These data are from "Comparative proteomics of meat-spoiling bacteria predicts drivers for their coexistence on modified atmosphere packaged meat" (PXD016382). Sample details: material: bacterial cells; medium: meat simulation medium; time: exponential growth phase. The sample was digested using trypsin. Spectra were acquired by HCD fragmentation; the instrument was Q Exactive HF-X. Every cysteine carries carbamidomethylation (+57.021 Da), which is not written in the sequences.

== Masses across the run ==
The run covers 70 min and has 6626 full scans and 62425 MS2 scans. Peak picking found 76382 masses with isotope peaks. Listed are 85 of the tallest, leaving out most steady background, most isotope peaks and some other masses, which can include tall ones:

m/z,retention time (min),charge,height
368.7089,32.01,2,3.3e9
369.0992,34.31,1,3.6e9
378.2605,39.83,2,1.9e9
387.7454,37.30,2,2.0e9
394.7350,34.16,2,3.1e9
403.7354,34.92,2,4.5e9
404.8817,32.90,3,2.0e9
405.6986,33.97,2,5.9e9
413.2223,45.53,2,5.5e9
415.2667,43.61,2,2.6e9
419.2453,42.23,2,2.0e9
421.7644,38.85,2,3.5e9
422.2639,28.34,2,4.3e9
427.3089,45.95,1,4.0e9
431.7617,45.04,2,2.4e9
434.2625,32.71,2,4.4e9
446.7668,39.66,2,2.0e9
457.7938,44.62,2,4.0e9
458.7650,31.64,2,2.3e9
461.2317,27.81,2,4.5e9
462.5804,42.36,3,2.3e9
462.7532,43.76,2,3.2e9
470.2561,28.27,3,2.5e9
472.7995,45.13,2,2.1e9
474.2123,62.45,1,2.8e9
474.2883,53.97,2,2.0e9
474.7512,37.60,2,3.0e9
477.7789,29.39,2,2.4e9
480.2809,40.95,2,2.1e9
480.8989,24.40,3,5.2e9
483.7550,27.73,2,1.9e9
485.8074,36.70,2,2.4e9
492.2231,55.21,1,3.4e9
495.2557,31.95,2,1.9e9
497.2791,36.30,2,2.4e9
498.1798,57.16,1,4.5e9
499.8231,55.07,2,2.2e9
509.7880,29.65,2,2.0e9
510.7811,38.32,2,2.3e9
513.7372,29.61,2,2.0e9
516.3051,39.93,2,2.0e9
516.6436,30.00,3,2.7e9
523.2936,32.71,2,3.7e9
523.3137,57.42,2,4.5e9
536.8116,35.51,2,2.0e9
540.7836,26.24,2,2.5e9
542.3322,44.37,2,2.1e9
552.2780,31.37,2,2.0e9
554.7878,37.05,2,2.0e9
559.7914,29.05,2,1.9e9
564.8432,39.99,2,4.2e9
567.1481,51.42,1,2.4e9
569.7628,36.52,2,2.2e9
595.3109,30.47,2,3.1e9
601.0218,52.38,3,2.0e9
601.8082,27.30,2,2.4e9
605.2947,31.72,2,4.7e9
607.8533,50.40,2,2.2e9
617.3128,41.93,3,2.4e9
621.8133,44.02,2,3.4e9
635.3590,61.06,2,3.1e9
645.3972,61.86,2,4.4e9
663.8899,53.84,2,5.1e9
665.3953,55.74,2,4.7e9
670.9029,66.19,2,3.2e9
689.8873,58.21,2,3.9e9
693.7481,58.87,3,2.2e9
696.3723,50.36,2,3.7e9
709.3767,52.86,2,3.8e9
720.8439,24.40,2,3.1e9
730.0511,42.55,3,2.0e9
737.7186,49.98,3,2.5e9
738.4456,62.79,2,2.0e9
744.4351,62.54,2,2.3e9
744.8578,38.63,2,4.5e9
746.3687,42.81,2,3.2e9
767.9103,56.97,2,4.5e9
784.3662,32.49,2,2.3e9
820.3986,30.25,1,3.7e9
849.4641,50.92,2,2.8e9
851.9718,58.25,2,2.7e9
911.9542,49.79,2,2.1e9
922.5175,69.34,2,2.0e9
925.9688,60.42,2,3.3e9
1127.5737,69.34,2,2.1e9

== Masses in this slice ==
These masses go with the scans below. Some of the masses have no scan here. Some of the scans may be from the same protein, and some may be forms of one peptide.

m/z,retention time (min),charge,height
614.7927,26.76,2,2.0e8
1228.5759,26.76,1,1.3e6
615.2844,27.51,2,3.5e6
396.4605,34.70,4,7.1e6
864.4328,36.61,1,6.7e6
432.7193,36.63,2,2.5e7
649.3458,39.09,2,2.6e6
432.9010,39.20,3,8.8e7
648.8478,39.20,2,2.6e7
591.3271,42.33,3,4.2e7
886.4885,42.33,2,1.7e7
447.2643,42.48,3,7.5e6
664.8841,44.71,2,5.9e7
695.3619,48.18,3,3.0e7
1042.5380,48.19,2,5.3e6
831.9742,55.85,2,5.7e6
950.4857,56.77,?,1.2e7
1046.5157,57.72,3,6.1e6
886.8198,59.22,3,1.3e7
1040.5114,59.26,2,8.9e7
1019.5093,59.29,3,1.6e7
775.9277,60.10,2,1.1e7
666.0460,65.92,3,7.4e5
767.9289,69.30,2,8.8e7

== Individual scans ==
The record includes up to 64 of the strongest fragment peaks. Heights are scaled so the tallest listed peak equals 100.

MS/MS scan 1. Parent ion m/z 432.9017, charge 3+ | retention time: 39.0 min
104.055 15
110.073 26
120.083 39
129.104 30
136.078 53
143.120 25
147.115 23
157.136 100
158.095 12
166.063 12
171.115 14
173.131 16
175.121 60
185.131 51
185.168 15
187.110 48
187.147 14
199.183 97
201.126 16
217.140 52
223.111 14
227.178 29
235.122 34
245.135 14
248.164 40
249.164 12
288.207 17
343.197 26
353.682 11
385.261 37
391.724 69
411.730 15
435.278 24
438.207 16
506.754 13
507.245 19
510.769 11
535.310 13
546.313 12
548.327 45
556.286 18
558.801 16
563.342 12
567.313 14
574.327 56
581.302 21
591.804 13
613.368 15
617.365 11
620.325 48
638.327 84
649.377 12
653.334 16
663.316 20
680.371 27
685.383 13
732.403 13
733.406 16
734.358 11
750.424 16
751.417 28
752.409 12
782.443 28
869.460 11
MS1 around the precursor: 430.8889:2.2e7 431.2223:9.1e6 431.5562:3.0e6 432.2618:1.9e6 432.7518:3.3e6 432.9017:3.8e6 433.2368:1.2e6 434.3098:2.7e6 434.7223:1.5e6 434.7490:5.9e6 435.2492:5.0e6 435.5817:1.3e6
Labelled peaks:
175.121  y1
288.207  y2
435.278  y3
563.342  y4
510.769  y8^2
567.313  y9^2
663.316  b5
734.358  b6
158.095  y1-NH3
546.313  y4-NH3
558.801  y9-NH3^2
249.164  a2
120.083  F immonium
136.078  Y immonium
Peptide call: YLRDDAQFIR, high
Protein: Inosine-5'-monophosphate dehydrogenase (guaB, A0AAW9K2J8)
Likely interfering peptide: LAVDDPHYPIR/3 at m/z 432.56, with b2 185.131, y3 385.261, y4 548.327, y5 685.383, y6 782.443

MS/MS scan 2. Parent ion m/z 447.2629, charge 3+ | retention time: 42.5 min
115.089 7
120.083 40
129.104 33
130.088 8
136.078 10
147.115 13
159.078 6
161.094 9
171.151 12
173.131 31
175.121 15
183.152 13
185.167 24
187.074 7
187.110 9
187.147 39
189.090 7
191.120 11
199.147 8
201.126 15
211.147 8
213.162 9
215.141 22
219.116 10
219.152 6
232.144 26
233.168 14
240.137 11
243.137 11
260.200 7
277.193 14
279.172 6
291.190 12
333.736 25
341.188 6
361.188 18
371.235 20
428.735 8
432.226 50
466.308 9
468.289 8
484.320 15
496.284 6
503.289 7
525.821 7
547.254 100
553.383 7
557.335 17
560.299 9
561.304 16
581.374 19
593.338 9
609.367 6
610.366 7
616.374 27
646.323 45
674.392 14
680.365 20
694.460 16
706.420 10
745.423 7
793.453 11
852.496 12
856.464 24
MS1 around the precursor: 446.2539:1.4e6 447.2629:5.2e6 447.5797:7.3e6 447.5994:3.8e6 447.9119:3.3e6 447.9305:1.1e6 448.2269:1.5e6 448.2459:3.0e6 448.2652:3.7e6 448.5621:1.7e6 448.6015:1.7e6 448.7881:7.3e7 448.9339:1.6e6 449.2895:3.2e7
Labelled peaks:
175.121  y1
232.144  y2
361.188  y3
432.226  y4
547.254  y5
646.323  y6
856.464  y8
428.735  y8^2
243.137  b2
371.235  b3
484.320  b4
581.374  b5
291.190  b5^2
694.460  b6
466.308  b4-H2O
215.141  a2
468.289  int. EKLP
496.284  int. PIVDA
Peptide call: IEKLPIVDAEGR, high
Protein: Inosine-5'-monophosphate dehydrogenase (guaB, A0AAW9K2J8)

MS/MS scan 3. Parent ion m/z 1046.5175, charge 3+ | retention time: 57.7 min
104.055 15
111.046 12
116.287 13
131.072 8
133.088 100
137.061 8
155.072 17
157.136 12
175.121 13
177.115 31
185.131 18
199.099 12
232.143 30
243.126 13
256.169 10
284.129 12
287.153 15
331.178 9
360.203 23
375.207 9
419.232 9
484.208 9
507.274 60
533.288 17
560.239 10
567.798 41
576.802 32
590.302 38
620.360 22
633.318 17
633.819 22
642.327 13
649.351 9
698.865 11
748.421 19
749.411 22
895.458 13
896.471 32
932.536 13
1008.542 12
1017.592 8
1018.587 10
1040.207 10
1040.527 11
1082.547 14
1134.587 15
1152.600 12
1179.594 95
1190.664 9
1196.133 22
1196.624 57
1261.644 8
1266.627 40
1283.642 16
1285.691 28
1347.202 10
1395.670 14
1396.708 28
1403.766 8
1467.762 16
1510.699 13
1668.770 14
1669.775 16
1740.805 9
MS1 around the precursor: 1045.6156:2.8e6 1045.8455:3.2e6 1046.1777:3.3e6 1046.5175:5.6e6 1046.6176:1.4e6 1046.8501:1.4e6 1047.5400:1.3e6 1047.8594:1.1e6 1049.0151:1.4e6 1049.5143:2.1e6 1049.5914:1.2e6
Labelled peaks:
175.121  y1
232.143  y2
360.203  y3
507.274  y4
620.360  y5
749.411  y6
375.207  y6^2
896.471  y7
1082.547  y9
1179.594  y10
590.302  y10^2
1266.627  y11
633.819  y11^2
1395.670  y12
1510.699  y13
1668.770  y15
185.131  b2
256.169  b3
649.351  b8
748.421  b9
895.458  b10
1008.542  b11
533.288  b12^2
1152.600  b13
576.802  b13^2
1283.642  b14
642.327  b14^2
698.865  b15^2
1467.762  b16
1134.587  b13-H2O
567.798  b13-H2O^2
633.318  b14-H2O^2
1403.766  b16-CH4SO
157.136  a2
284.129  int. PGE
560.239  int. PGEFE
104.055  M immonium
1669.775  y15 M+1
Peptide call: AIAAGGHAVM(ox)LGSMLAGTDESPGEFEIFQGR as its M+2 isotope, high
Protein: Inosine-5'-monophosphate dehydrogenase (guaB, A0AAW9K2J8)

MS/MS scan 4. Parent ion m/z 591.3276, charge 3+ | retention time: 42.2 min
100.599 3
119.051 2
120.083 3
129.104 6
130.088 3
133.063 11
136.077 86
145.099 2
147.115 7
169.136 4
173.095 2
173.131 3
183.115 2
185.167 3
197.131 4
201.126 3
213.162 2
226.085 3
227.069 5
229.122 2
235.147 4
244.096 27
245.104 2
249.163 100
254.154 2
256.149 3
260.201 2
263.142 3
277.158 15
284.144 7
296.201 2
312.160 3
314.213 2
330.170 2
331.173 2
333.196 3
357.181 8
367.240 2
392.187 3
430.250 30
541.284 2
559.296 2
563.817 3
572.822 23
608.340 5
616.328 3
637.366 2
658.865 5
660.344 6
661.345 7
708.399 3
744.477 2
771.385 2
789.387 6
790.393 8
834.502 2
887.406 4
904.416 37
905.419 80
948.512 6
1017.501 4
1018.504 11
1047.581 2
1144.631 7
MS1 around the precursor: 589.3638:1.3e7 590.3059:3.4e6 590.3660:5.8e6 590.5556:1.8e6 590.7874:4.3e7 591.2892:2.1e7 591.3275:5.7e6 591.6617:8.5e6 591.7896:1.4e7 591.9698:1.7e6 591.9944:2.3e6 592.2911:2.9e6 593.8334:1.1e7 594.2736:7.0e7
Labelled peaks:
147.115  y1
948.512  y9
1047.581  y10
1144.631  y11
572.822  y11^2
608.340  y12^2
658.865  y13^2
708.399  y14^2
244.096  b2
357.181  b3
129.104  y1-H2O
130.088  y1-NH3
330.170  y3-NH3
563.817  y11-H2O^2
226.085  b2-H2O
227.069  b2-NH3
Peptide call: DQLVTAPVGTSLKDAEK, high
Protein: Inosine-5'-monophosphate dehydrogenase (guaB, A0AAW9K2J8)
Likely interfering peptide: YIDETEPWK/2 at m/z 590.79, with b2 277.158, y2 333.196, b3 392.187, y3 430.250, y4 559.296, y5 660.344, y6 789.387, y7 904.416, y8 1017.501

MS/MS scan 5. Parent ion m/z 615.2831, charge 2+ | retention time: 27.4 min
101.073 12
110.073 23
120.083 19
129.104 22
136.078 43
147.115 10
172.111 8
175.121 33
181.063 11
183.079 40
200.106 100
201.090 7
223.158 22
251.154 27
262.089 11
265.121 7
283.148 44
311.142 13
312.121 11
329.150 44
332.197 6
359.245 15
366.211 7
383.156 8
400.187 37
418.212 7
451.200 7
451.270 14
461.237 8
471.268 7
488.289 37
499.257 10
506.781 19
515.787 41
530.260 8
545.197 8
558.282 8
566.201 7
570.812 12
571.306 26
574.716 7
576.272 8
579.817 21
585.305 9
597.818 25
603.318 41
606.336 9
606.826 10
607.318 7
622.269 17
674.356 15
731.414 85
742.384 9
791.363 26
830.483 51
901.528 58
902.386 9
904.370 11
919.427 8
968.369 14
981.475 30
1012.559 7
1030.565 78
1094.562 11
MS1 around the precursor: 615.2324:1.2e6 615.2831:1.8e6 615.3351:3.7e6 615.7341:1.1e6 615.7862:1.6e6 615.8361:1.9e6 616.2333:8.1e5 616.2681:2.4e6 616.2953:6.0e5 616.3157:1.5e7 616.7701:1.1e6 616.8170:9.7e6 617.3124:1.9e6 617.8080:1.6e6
Labelled peaks:
147.115  y1
332.197  y3
461.237  y4
576.272  y5
791.363  y8
919.427  y9
311.142  b2
129.104  y1-H2O
902.386  y9-NH3
283.148  a2
101.073  Q immonium
120.083  F immonium
136.078  Y immonium
Peptide call: YFQGGTN(deam)EANK, fairly high
Protein: Inosine-5'-monophosphate dehydrogenase (guaB, A0AAW9K2J8)

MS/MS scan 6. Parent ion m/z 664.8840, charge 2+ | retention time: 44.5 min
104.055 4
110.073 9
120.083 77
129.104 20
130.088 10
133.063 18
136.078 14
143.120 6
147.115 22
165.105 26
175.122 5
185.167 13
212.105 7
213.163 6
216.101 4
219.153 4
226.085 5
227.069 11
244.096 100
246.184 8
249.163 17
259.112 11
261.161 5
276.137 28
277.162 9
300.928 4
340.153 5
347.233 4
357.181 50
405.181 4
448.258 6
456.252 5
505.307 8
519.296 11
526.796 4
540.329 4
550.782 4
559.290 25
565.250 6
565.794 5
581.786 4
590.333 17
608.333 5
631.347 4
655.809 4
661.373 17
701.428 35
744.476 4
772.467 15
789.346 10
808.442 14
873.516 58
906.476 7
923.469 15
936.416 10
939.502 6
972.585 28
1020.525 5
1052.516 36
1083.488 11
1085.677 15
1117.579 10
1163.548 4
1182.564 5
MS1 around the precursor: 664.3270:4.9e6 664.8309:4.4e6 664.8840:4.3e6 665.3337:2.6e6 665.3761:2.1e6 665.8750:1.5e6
Relative to scan 4, the neutral mass is about 443.21 Da lighter. Recurring here: scan 4's b2, b3 and y1. Shifted by that mass: scan 4's y9 to 505.307 (y5 here), y11 to 701.428 (y7 here).
Labelled peaks:
147.115  y1
347.233  y3
505.307  y5
701.428  y7
772.467  y8
873.516  y9
972.585  y10
1085.677  y11
244.096  b2
357.181  b3
456.252  b4
129.104  y1-H2O
130.088  y1-NH3
226.085  b2-H2O
227.069  b2-NH3
340.153  b3-NH3
216.101  a2
185.167  int. LV-CO
213.163  int. LV
Peptide call: DQLVTAPVGTSLK, high
Protein: Inosine-5'-monophosphate dehydrogenase (guaB, A0AAW9K2J8)
Likely interfering peptide: FQEDFAAAATTR/2 at m/z 664.33, with y1 175.122, b2 276.137, b3 405.181, y4 448.258, y5 519.296, y6 590.333, y7 661.373, y8 808.442, y9 923.469, y10 1052.516

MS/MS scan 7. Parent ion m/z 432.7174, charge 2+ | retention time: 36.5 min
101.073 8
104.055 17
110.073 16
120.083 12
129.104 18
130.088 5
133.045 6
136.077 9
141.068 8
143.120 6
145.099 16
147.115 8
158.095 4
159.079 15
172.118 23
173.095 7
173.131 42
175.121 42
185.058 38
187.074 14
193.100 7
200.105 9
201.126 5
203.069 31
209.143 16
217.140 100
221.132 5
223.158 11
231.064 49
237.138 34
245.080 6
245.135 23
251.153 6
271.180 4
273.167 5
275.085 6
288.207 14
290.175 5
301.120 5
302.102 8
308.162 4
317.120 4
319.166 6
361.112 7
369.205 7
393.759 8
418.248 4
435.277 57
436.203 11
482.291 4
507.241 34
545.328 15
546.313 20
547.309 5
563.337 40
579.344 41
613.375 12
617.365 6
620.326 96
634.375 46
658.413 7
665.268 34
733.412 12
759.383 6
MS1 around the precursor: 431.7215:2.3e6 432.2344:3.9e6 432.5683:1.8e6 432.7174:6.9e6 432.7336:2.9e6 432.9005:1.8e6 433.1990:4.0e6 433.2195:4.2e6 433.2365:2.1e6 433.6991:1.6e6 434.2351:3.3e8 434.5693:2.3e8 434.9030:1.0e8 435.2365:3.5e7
Against scan 1, the neutral mass is about 432.26 Da lighter. Shared peaks include scan 1's y1, y2, y3 and y4. Shifted by that mass: scan 1's b6 to 302.102 (b3 here).
Labelled peaks:
175.121  y1
288.207  y2
435.277  y3
563.337  y4
634.375  y5
231.064  b2
302.102  b3
158.095  y1-NH3
271.180  y2-NH3
418.248  y3-NH3
545.328  y4-H2O
546.313  y4-NH3
203.069  a2
101.073  Q immonium
120.083  F immonium
Peptide call: DDAQFIR, fairly high
Protein: Inosine-5'-monophosphate dehydrogenase (guaB, A0AAW9K2J8)
Likely interfering peptide: MILATCR/2 at m/z 432.73, with b2 245.135, y3 436.203, y4 507.241, y5 620.326, y6 733.412

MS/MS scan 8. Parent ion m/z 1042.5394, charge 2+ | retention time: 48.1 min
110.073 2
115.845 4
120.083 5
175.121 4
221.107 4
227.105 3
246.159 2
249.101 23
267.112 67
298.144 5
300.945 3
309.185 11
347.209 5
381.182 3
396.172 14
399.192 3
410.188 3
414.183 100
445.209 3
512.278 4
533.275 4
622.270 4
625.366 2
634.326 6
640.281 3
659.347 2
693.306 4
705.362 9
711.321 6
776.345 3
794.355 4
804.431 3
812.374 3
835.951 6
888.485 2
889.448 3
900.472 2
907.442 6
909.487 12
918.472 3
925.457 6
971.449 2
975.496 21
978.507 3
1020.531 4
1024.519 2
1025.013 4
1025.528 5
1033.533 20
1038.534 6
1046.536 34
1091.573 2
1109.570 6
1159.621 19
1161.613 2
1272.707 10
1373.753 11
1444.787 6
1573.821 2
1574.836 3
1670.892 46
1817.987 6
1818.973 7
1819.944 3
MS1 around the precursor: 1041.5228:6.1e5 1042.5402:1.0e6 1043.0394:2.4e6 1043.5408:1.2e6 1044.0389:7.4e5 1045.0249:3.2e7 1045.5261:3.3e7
Labelled peaks:
175.121  y1
347.209  y3
533.275  y5
634.326  y6
705.362  y7
804.431  y8
918.472  y9
975.496  y10
1046.536  y11
1159.621  y12
1272.707  y13
1373.753  y14
1444.787  y15
1573.821  y16
1670.892  y17
835.951  y17^2
909.487  y18^2
267.112  b2
414.183  b3
640.281  b5
711.321  b6
812.374  b7
925.457  b8
1038.534  b9
1109.570  b10
900.472  y18-H2O^2
249.101  b2-H2O
396.172  b3-H2O
622.270  b5-H2O
693.306  b6-H2O
794.355  b7-H2O
907.442  b8-H2O
1020.531  b9-H2O
1091.573  b10-H2O
1033.533  p-H2O^2
227.105  int. PE
298.144  int. PEA
399.192  int. PEAT
512.278  int. PEATL
625.366  int. PEATLI
110.073  H immonium
120.083  F immonium
1574.836  y16 M+1
Peptide call: EHFPEATLIAGNVATGEATR, high
Protein: Inosine-5'-monophosphate dehydrogenase (guaB, A0AAW9K2J8)

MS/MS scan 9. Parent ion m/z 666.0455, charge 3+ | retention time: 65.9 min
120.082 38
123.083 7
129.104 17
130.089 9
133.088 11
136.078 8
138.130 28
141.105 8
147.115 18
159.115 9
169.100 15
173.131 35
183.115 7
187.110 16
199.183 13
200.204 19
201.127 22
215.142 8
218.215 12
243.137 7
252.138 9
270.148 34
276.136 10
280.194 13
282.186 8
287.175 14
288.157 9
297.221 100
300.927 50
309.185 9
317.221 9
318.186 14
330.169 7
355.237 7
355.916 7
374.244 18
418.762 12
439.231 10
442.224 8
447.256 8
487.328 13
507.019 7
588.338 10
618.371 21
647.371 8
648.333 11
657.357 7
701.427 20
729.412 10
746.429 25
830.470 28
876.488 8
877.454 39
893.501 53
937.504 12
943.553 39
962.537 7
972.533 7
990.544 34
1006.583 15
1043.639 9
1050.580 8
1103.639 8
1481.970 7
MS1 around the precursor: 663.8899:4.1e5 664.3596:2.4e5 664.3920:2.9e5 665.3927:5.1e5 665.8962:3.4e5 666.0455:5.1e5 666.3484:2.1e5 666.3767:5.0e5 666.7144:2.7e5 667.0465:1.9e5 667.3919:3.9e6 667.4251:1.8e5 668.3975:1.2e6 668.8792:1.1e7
Labelled peaks:
147.115  y1
317.221  y3
159.115  y3^2
374.244  y4
487.328  y5
618.371  y6
746.429  y7
893.501  y8
447.256  y8^2
1006.583  y9
877.454  b9
439.231  b9^2
990.544  b10
1103.639  b11
129.104  y1-H2O
130.089  y1-NH3
729.412  y7-NH3
876.488  y8-NH3
972.533  b10-H2O
962.537  a10
120.082  F immonium
136.078  Y immonium
Peptide call: VAYKGGVSDIIFQMIGGLK, high
Protein: Inosine-5'-monophosphate dehydrogenase (guaB, A0AAW9K2J8)

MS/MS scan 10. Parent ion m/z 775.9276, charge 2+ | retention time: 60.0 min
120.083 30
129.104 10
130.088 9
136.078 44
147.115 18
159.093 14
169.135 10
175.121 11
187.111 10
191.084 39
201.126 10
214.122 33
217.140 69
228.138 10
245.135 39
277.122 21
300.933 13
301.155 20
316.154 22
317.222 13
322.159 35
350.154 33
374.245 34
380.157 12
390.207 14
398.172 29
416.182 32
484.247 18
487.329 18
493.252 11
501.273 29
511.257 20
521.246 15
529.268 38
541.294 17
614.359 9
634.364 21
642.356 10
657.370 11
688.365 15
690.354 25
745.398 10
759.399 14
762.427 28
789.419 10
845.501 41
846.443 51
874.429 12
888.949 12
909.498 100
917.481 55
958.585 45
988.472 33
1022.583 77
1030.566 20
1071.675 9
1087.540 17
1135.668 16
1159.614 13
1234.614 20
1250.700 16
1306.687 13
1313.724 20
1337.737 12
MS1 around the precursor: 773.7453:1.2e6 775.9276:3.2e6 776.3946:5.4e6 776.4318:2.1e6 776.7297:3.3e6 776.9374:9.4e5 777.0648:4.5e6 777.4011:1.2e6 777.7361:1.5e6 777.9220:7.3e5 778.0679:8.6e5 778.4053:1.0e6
Relative to scan 9, the neutral mass is about 445.27 Da lighter. Recurring here: that scan's y1, y3, y4 and y5.
Labelled peaks:
147.115  y1
317.222  y3
374.245  y4
487.329  y5
634.364  y6
762.427  y7
909.498  y8
1022.583  y9
1135.668  y10
1250.700  y11
1337.737  y12
214.122  b3
301.155  b4
416.182  b5
529.268  b6
642.356  b7
789.419  b8
917.481  b9
129.104  y1-H2O
130.088  y1-NH3
745.398  y7-NH3
845.501  y8-CH4SO
958.585  y9-CH4SO
1071.675  y10-CH4SO
398.172  b5-H2O
511.257  b6-H2O
501.273  a6
614.359  a7
187.111  int. VS
228.138  int. IGG
316.154  int. SDI
120.083  F immonium
Peptide call: GGVSDIIFQM(ox)IGGLK, high
Protein: Inosine-5'-monophosphate dehydrogenase (guaB, A0AAW9K2J8)

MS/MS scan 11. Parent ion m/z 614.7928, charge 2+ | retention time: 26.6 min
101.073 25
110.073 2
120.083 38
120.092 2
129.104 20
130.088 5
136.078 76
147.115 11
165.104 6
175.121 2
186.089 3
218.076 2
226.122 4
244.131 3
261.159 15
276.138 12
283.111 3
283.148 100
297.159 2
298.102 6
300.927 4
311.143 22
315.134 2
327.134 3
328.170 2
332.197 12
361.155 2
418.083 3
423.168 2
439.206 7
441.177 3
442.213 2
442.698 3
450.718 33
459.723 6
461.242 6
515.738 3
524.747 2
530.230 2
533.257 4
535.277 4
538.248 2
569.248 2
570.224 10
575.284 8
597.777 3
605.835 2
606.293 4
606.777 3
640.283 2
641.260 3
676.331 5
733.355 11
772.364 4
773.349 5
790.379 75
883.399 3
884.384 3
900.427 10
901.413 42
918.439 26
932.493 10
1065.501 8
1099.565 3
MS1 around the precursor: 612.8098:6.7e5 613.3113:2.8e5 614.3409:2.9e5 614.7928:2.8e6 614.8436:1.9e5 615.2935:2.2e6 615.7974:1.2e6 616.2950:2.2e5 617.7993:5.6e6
Compared with scan 5, this peptide measures about 0.98 Da lighter. The peaks in common include that scan's b2, y1, y3 and y4. Moved by the same mass: that scan's y5 to 575.284, y8 to 790.379, y9 to 918.439.
Labelled peaks:
147.115  y1
261.159  y2
332.197  y3
461.242  y4
575.284  y5
676.331  y6
733.355  y7
790.379  y8
918.439  y9
459.723  y9^2
1065.501  y10
533.257  y10^2
311.143  b2
439.206  b3
129.104  y1-H2O
130.088  y1-NH3
244.131  y2-NH3
772.364  y8-H2O
773.349  y8-NH3
900.427  y9-H2O
901.413  y9-NH3
450.718  y9-H2O^2
524.747  y10-NH3^2
283.148  a2
186.089  int. QG
276.138  int. FQ
315.134  int. NEA
101.073  Q immonium
120.083  F immonium
136.078  Y immonium
Peptide call: YFQGGTNEANK, high
Protein: Inosine-5'-monophosphate dehydrogenase (guaB, A0AAW9K2J8)

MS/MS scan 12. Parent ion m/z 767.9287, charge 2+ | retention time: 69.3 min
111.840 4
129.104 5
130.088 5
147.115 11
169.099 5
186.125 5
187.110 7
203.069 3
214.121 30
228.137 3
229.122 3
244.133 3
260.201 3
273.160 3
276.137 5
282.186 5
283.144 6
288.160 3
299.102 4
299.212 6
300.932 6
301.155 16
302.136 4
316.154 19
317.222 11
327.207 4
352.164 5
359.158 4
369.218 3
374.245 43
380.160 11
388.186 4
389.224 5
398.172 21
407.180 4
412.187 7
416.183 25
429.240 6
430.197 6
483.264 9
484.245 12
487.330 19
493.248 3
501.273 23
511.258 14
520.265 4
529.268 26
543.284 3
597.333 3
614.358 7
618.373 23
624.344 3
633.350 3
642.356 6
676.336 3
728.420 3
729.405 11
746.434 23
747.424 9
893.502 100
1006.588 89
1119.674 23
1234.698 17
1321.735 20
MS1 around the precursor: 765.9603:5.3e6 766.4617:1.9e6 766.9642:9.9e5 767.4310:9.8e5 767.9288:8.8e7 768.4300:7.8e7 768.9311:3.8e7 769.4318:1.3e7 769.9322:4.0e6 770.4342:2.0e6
Relative to scan 10, the neutral mass is about 16.00 Da lighter. Recurring here: scan 10's b4, b5, b6, b7, y1, y3, y4 and y5. Moved by the same mass: that scan's y6 to 618.373, y7 to 746.434, y8 to 893.502, y9 to 1006.588, y10 to 1119.674.
Labelled peaks:
147.115  y1
260.201  y2
317.222  y3
374.245  y4
487.330  y5
618.373  y6
746.434  y7
893.502  y8
1006.588  y9
1119.674  y10
1234.698  y11
1321.735  y12
214.121  b3
301.155  b4
416.183  b5
529.268  b6
642.356  b7
129.104  y1-H2O
130.088  y1-NH3
299.212  y3-H2O
729.405  y7-NH3
283.144  b4-H2O
398.172  b5-H2O
511.258  b6-H2O
624.344  b7-H2O
186.125  a3
273.160  a4
388.186  a5
501.273  a6
614.358  a7
169.099  int. VS-H2O
187.110  int. VS
203.069  int. SD
228.137  int. IGG
229.122  int. DI
244.133  int. GVS
276.137  int. FQ
302.136  int. VSD
316.154  int. SDI
359.158  int. GVSD
389.224  int. IFQ
407.180  int. FQM
429.240  int. SDII
520.265  int. IFQM
Peptide call: GGVSDIIFQMIGGLK, high
Protein: Inosine-5'-monophosphate dehydrogenase (guaB, A0AAW9K2J8)

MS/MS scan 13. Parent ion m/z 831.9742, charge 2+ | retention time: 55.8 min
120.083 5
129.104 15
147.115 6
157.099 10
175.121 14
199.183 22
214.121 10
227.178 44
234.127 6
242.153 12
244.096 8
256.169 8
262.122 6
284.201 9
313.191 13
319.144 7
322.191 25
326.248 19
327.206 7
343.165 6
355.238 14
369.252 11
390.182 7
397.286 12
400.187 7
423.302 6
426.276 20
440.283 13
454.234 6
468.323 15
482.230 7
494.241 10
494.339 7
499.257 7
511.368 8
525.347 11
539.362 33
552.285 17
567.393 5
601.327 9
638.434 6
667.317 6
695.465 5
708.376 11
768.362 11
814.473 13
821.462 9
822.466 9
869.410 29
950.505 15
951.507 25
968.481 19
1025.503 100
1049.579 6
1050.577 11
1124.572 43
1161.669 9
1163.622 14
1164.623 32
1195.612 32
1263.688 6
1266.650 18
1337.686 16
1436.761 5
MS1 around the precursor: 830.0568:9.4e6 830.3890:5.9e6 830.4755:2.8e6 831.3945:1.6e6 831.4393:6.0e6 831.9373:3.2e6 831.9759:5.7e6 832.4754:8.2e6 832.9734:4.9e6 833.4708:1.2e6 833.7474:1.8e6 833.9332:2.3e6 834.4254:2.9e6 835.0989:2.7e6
Labelled peaks:
175.121  y1
552.285  y4
667.317  y5
768.362  y6
869.410  y7
968.481  y8
1025.503  y9
1124.572  y10
1195.612  y11
1266.650  y12
1337.686  y13
1436.761  y14
227.178  b2
326.248  b3
397.286  b4
468.323  b5
539.362  b6
638.434  b7
199.183  a2
511.368  a6
129.104  int. VG-CO
157.099  int. VG
214.121  int. AAA
242.153  int. VAA
256.169  int. VGV
284.201  int. LVA
313.191  int. VAAA
327.206  int. AVGV
355.238  int. LVAA
120.083  F immonium
Peptide call: LLVAAAVGVTTDTFER, fairly high
Protein: Inosine-5'-monophosphate dehydrogenase (guaB, A0AAW9K2J8)
Likely interfering peptide: NFGALGYLVKPLDEK/2 at m/z 832.47, with y1 147.115, b2 262.122, b3 319.144, b4 390.182, y5 601.327, y10 1161.669

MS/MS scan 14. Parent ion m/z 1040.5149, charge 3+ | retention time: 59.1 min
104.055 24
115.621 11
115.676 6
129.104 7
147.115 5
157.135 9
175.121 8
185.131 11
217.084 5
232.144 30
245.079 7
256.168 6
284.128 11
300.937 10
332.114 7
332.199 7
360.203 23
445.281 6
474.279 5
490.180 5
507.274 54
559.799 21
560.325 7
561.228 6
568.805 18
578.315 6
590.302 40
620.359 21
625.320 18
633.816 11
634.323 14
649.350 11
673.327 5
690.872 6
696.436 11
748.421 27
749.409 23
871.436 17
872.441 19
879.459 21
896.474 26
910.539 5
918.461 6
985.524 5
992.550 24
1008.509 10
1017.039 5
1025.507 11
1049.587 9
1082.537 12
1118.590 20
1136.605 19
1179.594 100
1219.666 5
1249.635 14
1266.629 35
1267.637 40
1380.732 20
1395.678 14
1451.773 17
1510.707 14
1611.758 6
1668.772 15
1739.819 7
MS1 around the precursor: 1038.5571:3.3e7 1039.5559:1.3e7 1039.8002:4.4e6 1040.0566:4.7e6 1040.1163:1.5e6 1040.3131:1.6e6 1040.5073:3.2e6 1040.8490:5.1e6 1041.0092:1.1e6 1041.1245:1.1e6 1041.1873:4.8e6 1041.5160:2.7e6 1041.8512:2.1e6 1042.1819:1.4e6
Labelled peaks:
175.121  y1
232.144  y2
360.203  y3
507.274  y4
620.359  y5
749.409  y6
896.474  y7
1025.507  y8
1082.537  y9
1179.594  y10
590.302  y10^2
1266.629  y11
633.816  y11^2
1395.678  y12
1510.707  y13
1611.758  y14
1668.772  y15
1739.819  y16
185.131  b2
256.168  b3
578.315  b7
649.350  b8
748.421  b9
879.459  b10
992.550  b11
1136.605  b13
568.805  b13^2
1267.637  b14
634.323  b14^2
1380.732  b15
690.872  b15^2
1451.773  b16
1118.590  b13-H2O
559.799  b13-H2O^2
1249.635  b14-H2O
625.320  b14-H2O^2
918.461  b20-H2O^2
157.135  a2
217.084  int. TD
245.079  int. DE
284.128  int. PGE
332.114  int. DES
673.327  int. PGEFEI
104.055  M immonium
Peptide call: AIAAGGHAVMLGSMLAGTDESPGEFEIFQGR, high
Protein: Inosine-5'-monophosphate dehydrogenase (guaB, A0AAW9K2J8)

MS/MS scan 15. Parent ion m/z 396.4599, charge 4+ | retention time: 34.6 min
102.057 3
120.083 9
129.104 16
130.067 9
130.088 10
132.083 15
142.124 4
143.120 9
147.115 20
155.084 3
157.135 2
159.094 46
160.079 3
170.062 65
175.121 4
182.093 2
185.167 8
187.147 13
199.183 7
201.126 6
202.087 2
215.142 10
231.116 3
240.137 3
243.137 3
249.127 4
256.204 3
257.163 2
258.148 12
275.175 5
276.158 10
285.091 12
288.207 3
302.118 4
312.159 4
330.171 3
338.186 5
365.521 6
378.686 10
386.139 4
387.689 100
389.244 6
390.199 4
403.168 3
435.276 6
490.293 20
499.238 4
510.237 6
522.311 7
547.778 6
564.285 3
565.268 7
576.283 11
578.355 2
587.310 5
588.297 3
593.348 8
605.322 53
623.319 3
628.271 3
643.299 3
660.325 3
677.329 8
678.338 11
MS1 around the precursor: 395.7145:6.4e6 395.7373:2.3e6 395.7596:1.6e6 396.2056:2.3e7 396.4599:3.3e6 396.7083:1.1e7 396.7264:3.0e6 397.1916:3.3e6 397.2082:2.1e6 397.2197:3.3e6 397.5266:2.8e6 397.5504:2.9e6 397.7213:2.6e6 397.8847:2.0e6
Labelled peaks:
175.121  y1
499.238  y9^2
547.778  y10^2
365.521  y10^3
185.167  a2
120.083  F immonium
Peptide call: VIEFPNAAKDEHGR, low or DTGKYINLDVSTEK, very low
The evidence is split between these peptides.
Protein: Inosine-5'-monophosphate dehydrogenase (guaB, A0AAW9K2J8), if the peptide is right

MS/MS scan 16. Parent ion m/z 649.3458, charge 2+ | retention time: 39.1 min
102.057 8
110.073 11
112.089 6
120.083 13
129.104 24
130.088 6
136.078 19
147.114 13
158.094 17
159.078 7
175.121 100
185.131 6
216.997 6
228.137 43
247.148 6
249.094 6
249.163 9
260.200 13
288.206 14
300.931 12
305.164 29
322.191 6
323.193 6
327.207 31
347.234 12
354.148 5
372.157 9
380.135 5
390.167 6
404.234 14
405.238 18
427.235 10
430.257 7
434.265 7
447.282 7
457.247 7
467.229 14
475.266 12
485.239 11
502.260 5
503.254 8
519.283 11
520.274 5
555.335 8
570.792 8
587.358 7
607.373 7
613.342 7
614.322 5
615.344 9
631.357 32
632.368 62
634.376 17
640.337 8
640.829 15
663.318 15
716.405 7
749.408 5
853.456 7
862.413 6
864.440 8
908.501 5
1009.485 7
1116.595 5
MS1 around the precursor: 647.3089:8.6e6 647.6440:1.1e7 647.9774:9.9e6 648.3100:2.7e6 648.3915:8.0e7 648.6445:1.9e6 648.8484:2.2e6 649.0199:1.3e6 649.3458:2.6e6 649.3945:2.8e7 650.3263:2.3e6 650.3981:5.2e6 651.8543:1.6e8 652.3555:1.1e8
Labelled peaks:
175.121  y1
288.206  y2
634.376  y5
749.408  y6
864.440  y7
663.318  b5
862.413  b7
1009.485  b8
158.094  y1-NH3
502.260  y8-NH3^2
1116.595  y9-NH3
249.163  a2
640.337  p-NH3^2
112.089  R-NH3 immonium
120.083  F immonium
136.078  Y immonium
Peptide call: YLRDDAQFIR as its M+1 isotope, high
Protein: Inosine-5'-monophosphate dehydrogenase (guaB, A0AAW9K2J8)

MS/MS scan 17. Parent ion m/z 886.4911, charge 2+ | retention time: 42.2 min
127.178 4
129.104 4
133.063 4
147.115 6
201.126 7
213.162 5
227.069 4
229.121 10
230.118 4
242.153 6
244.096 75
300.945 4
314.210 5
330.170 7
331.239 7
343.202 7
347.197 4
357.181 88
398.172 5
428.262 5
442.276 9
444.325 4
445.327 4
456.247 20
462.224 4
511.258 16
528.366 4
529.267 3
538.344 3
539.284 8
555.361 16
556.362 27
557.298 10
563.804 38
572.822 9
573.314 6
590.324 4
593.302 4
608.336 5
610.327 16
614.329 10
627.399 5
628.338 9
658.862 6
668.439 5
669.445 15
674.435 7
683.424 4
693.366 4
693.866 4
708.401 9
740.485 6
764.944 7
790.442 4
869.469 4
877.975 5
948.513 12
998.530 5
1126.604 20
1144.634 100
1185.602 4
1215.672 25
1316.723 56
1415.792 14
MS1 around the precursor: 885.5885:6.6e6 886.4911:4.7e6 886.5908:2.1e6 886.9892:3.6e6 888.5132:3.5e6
Same neutral mass as scan 4, in a different charge state and at about the same time. Recurring here: that scan's b3, y1, y9, y11, y11^2, y12^2, y13^2 and y14^2.
Labelled peaks:
147.115  y1
347.197  y3
462.224  y4
590.324  y5
790.442  y7
948.513  y9
1144.634  y11
572.822  y11^2
1215.672  y12
608.336  y12^2
1316.723  y13
658.862  y13^2
1415.792  y14
708.401  y14^2
764.944  y15^2
244.096  b2
357.181  b3
456.247  b4
557.298  b5
628.338  b6
129.104  y1-H2O
330.170  y3-NH3
227.069  b2-NH3
539.284  b5-H2O
610.327  b6-H2O
877.975  p-NH3^2
201.126  int. VT
213.162  int. LV
242.153  int. QL
314.210  int. LVT
Peptide call: DQLVTAPVGTSLKDAEK, high
Protein: Inosine-5'-monophosphate dehydrogenase (guaB, A0AAW9K2J8)

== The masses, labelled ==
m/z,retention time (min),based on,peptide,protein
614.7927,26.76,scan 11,YFQGGTNEANK,guaB
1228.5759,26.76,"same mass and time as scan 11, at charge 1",YFQGGTNEANK,guaB
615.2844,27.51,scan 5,YFQGGTN(deam)EANK,guaB
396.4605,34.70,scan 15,VIEFPNAAKDEHGR (only a guess),"guaB, if the peptide is right"
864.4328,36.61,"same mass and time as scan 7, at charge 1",DDAQFIR,guaB
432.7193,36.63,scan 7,DDAQFIR,guaB
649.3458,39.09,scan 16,YLRDDAQFIR as its M+1 isotope,guaB
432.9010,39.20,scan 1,YLRDDAQFIR,guaB
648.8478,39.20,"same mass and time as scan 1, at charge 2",YLRDDAQFIR,guaB
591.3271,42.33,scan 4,DQLVTAPVGTSLKDAEK,guaB
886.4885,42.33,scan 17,DQLVTAPVGTSLKDAEK,guaB
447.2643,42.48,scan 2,IEKLPIVDAEGR,guaB
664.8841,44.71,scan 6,DQLVTAPVGTSLK,guaB
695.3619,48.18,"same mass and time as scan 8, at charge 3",EHFPEATLIAGNVATGEATR,guaB
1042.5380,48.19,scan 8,EHFPEATLIAGNVATGEATR,guaB
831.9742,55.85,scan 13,LLVAAAVGVTTDTFER,guaB
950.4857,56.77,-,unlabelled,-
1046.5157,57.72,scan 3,AIAAGGHAVM(ox)LGSMLAGTDESPGEFEIFQGR as its M+2 isotope,guaB
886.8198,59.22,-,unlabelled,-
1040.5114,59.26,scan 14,AIAAGGHAVMLGSMLAGTDESPGEFEIFQGR,guaB
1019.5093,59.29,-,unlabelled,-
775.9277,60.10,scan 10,GGVSDIIFQM(ox)IGGLK,guaB
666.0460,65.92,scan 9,VAYKGGVSDIIFQMIGGLK,guaB
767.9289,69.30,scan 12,GGVSDIIFQMIGGLK,guaB

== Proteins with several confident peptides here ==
- Scans 1, 2, 3, 4, 5, 6, 7, 8, 9, 10, 11, 12, 13, 14, 16 and 17: 11 peptides of Inosine-5'-monophosphate dehydrogenase (guaB, A0AAW9K2J8). These scans cover residues 162-178, 185-196, 223-238, 271-290, 355-385, 407-417, 427-445 and 458-467 of its 493 residues. Scan 15 may belong here too.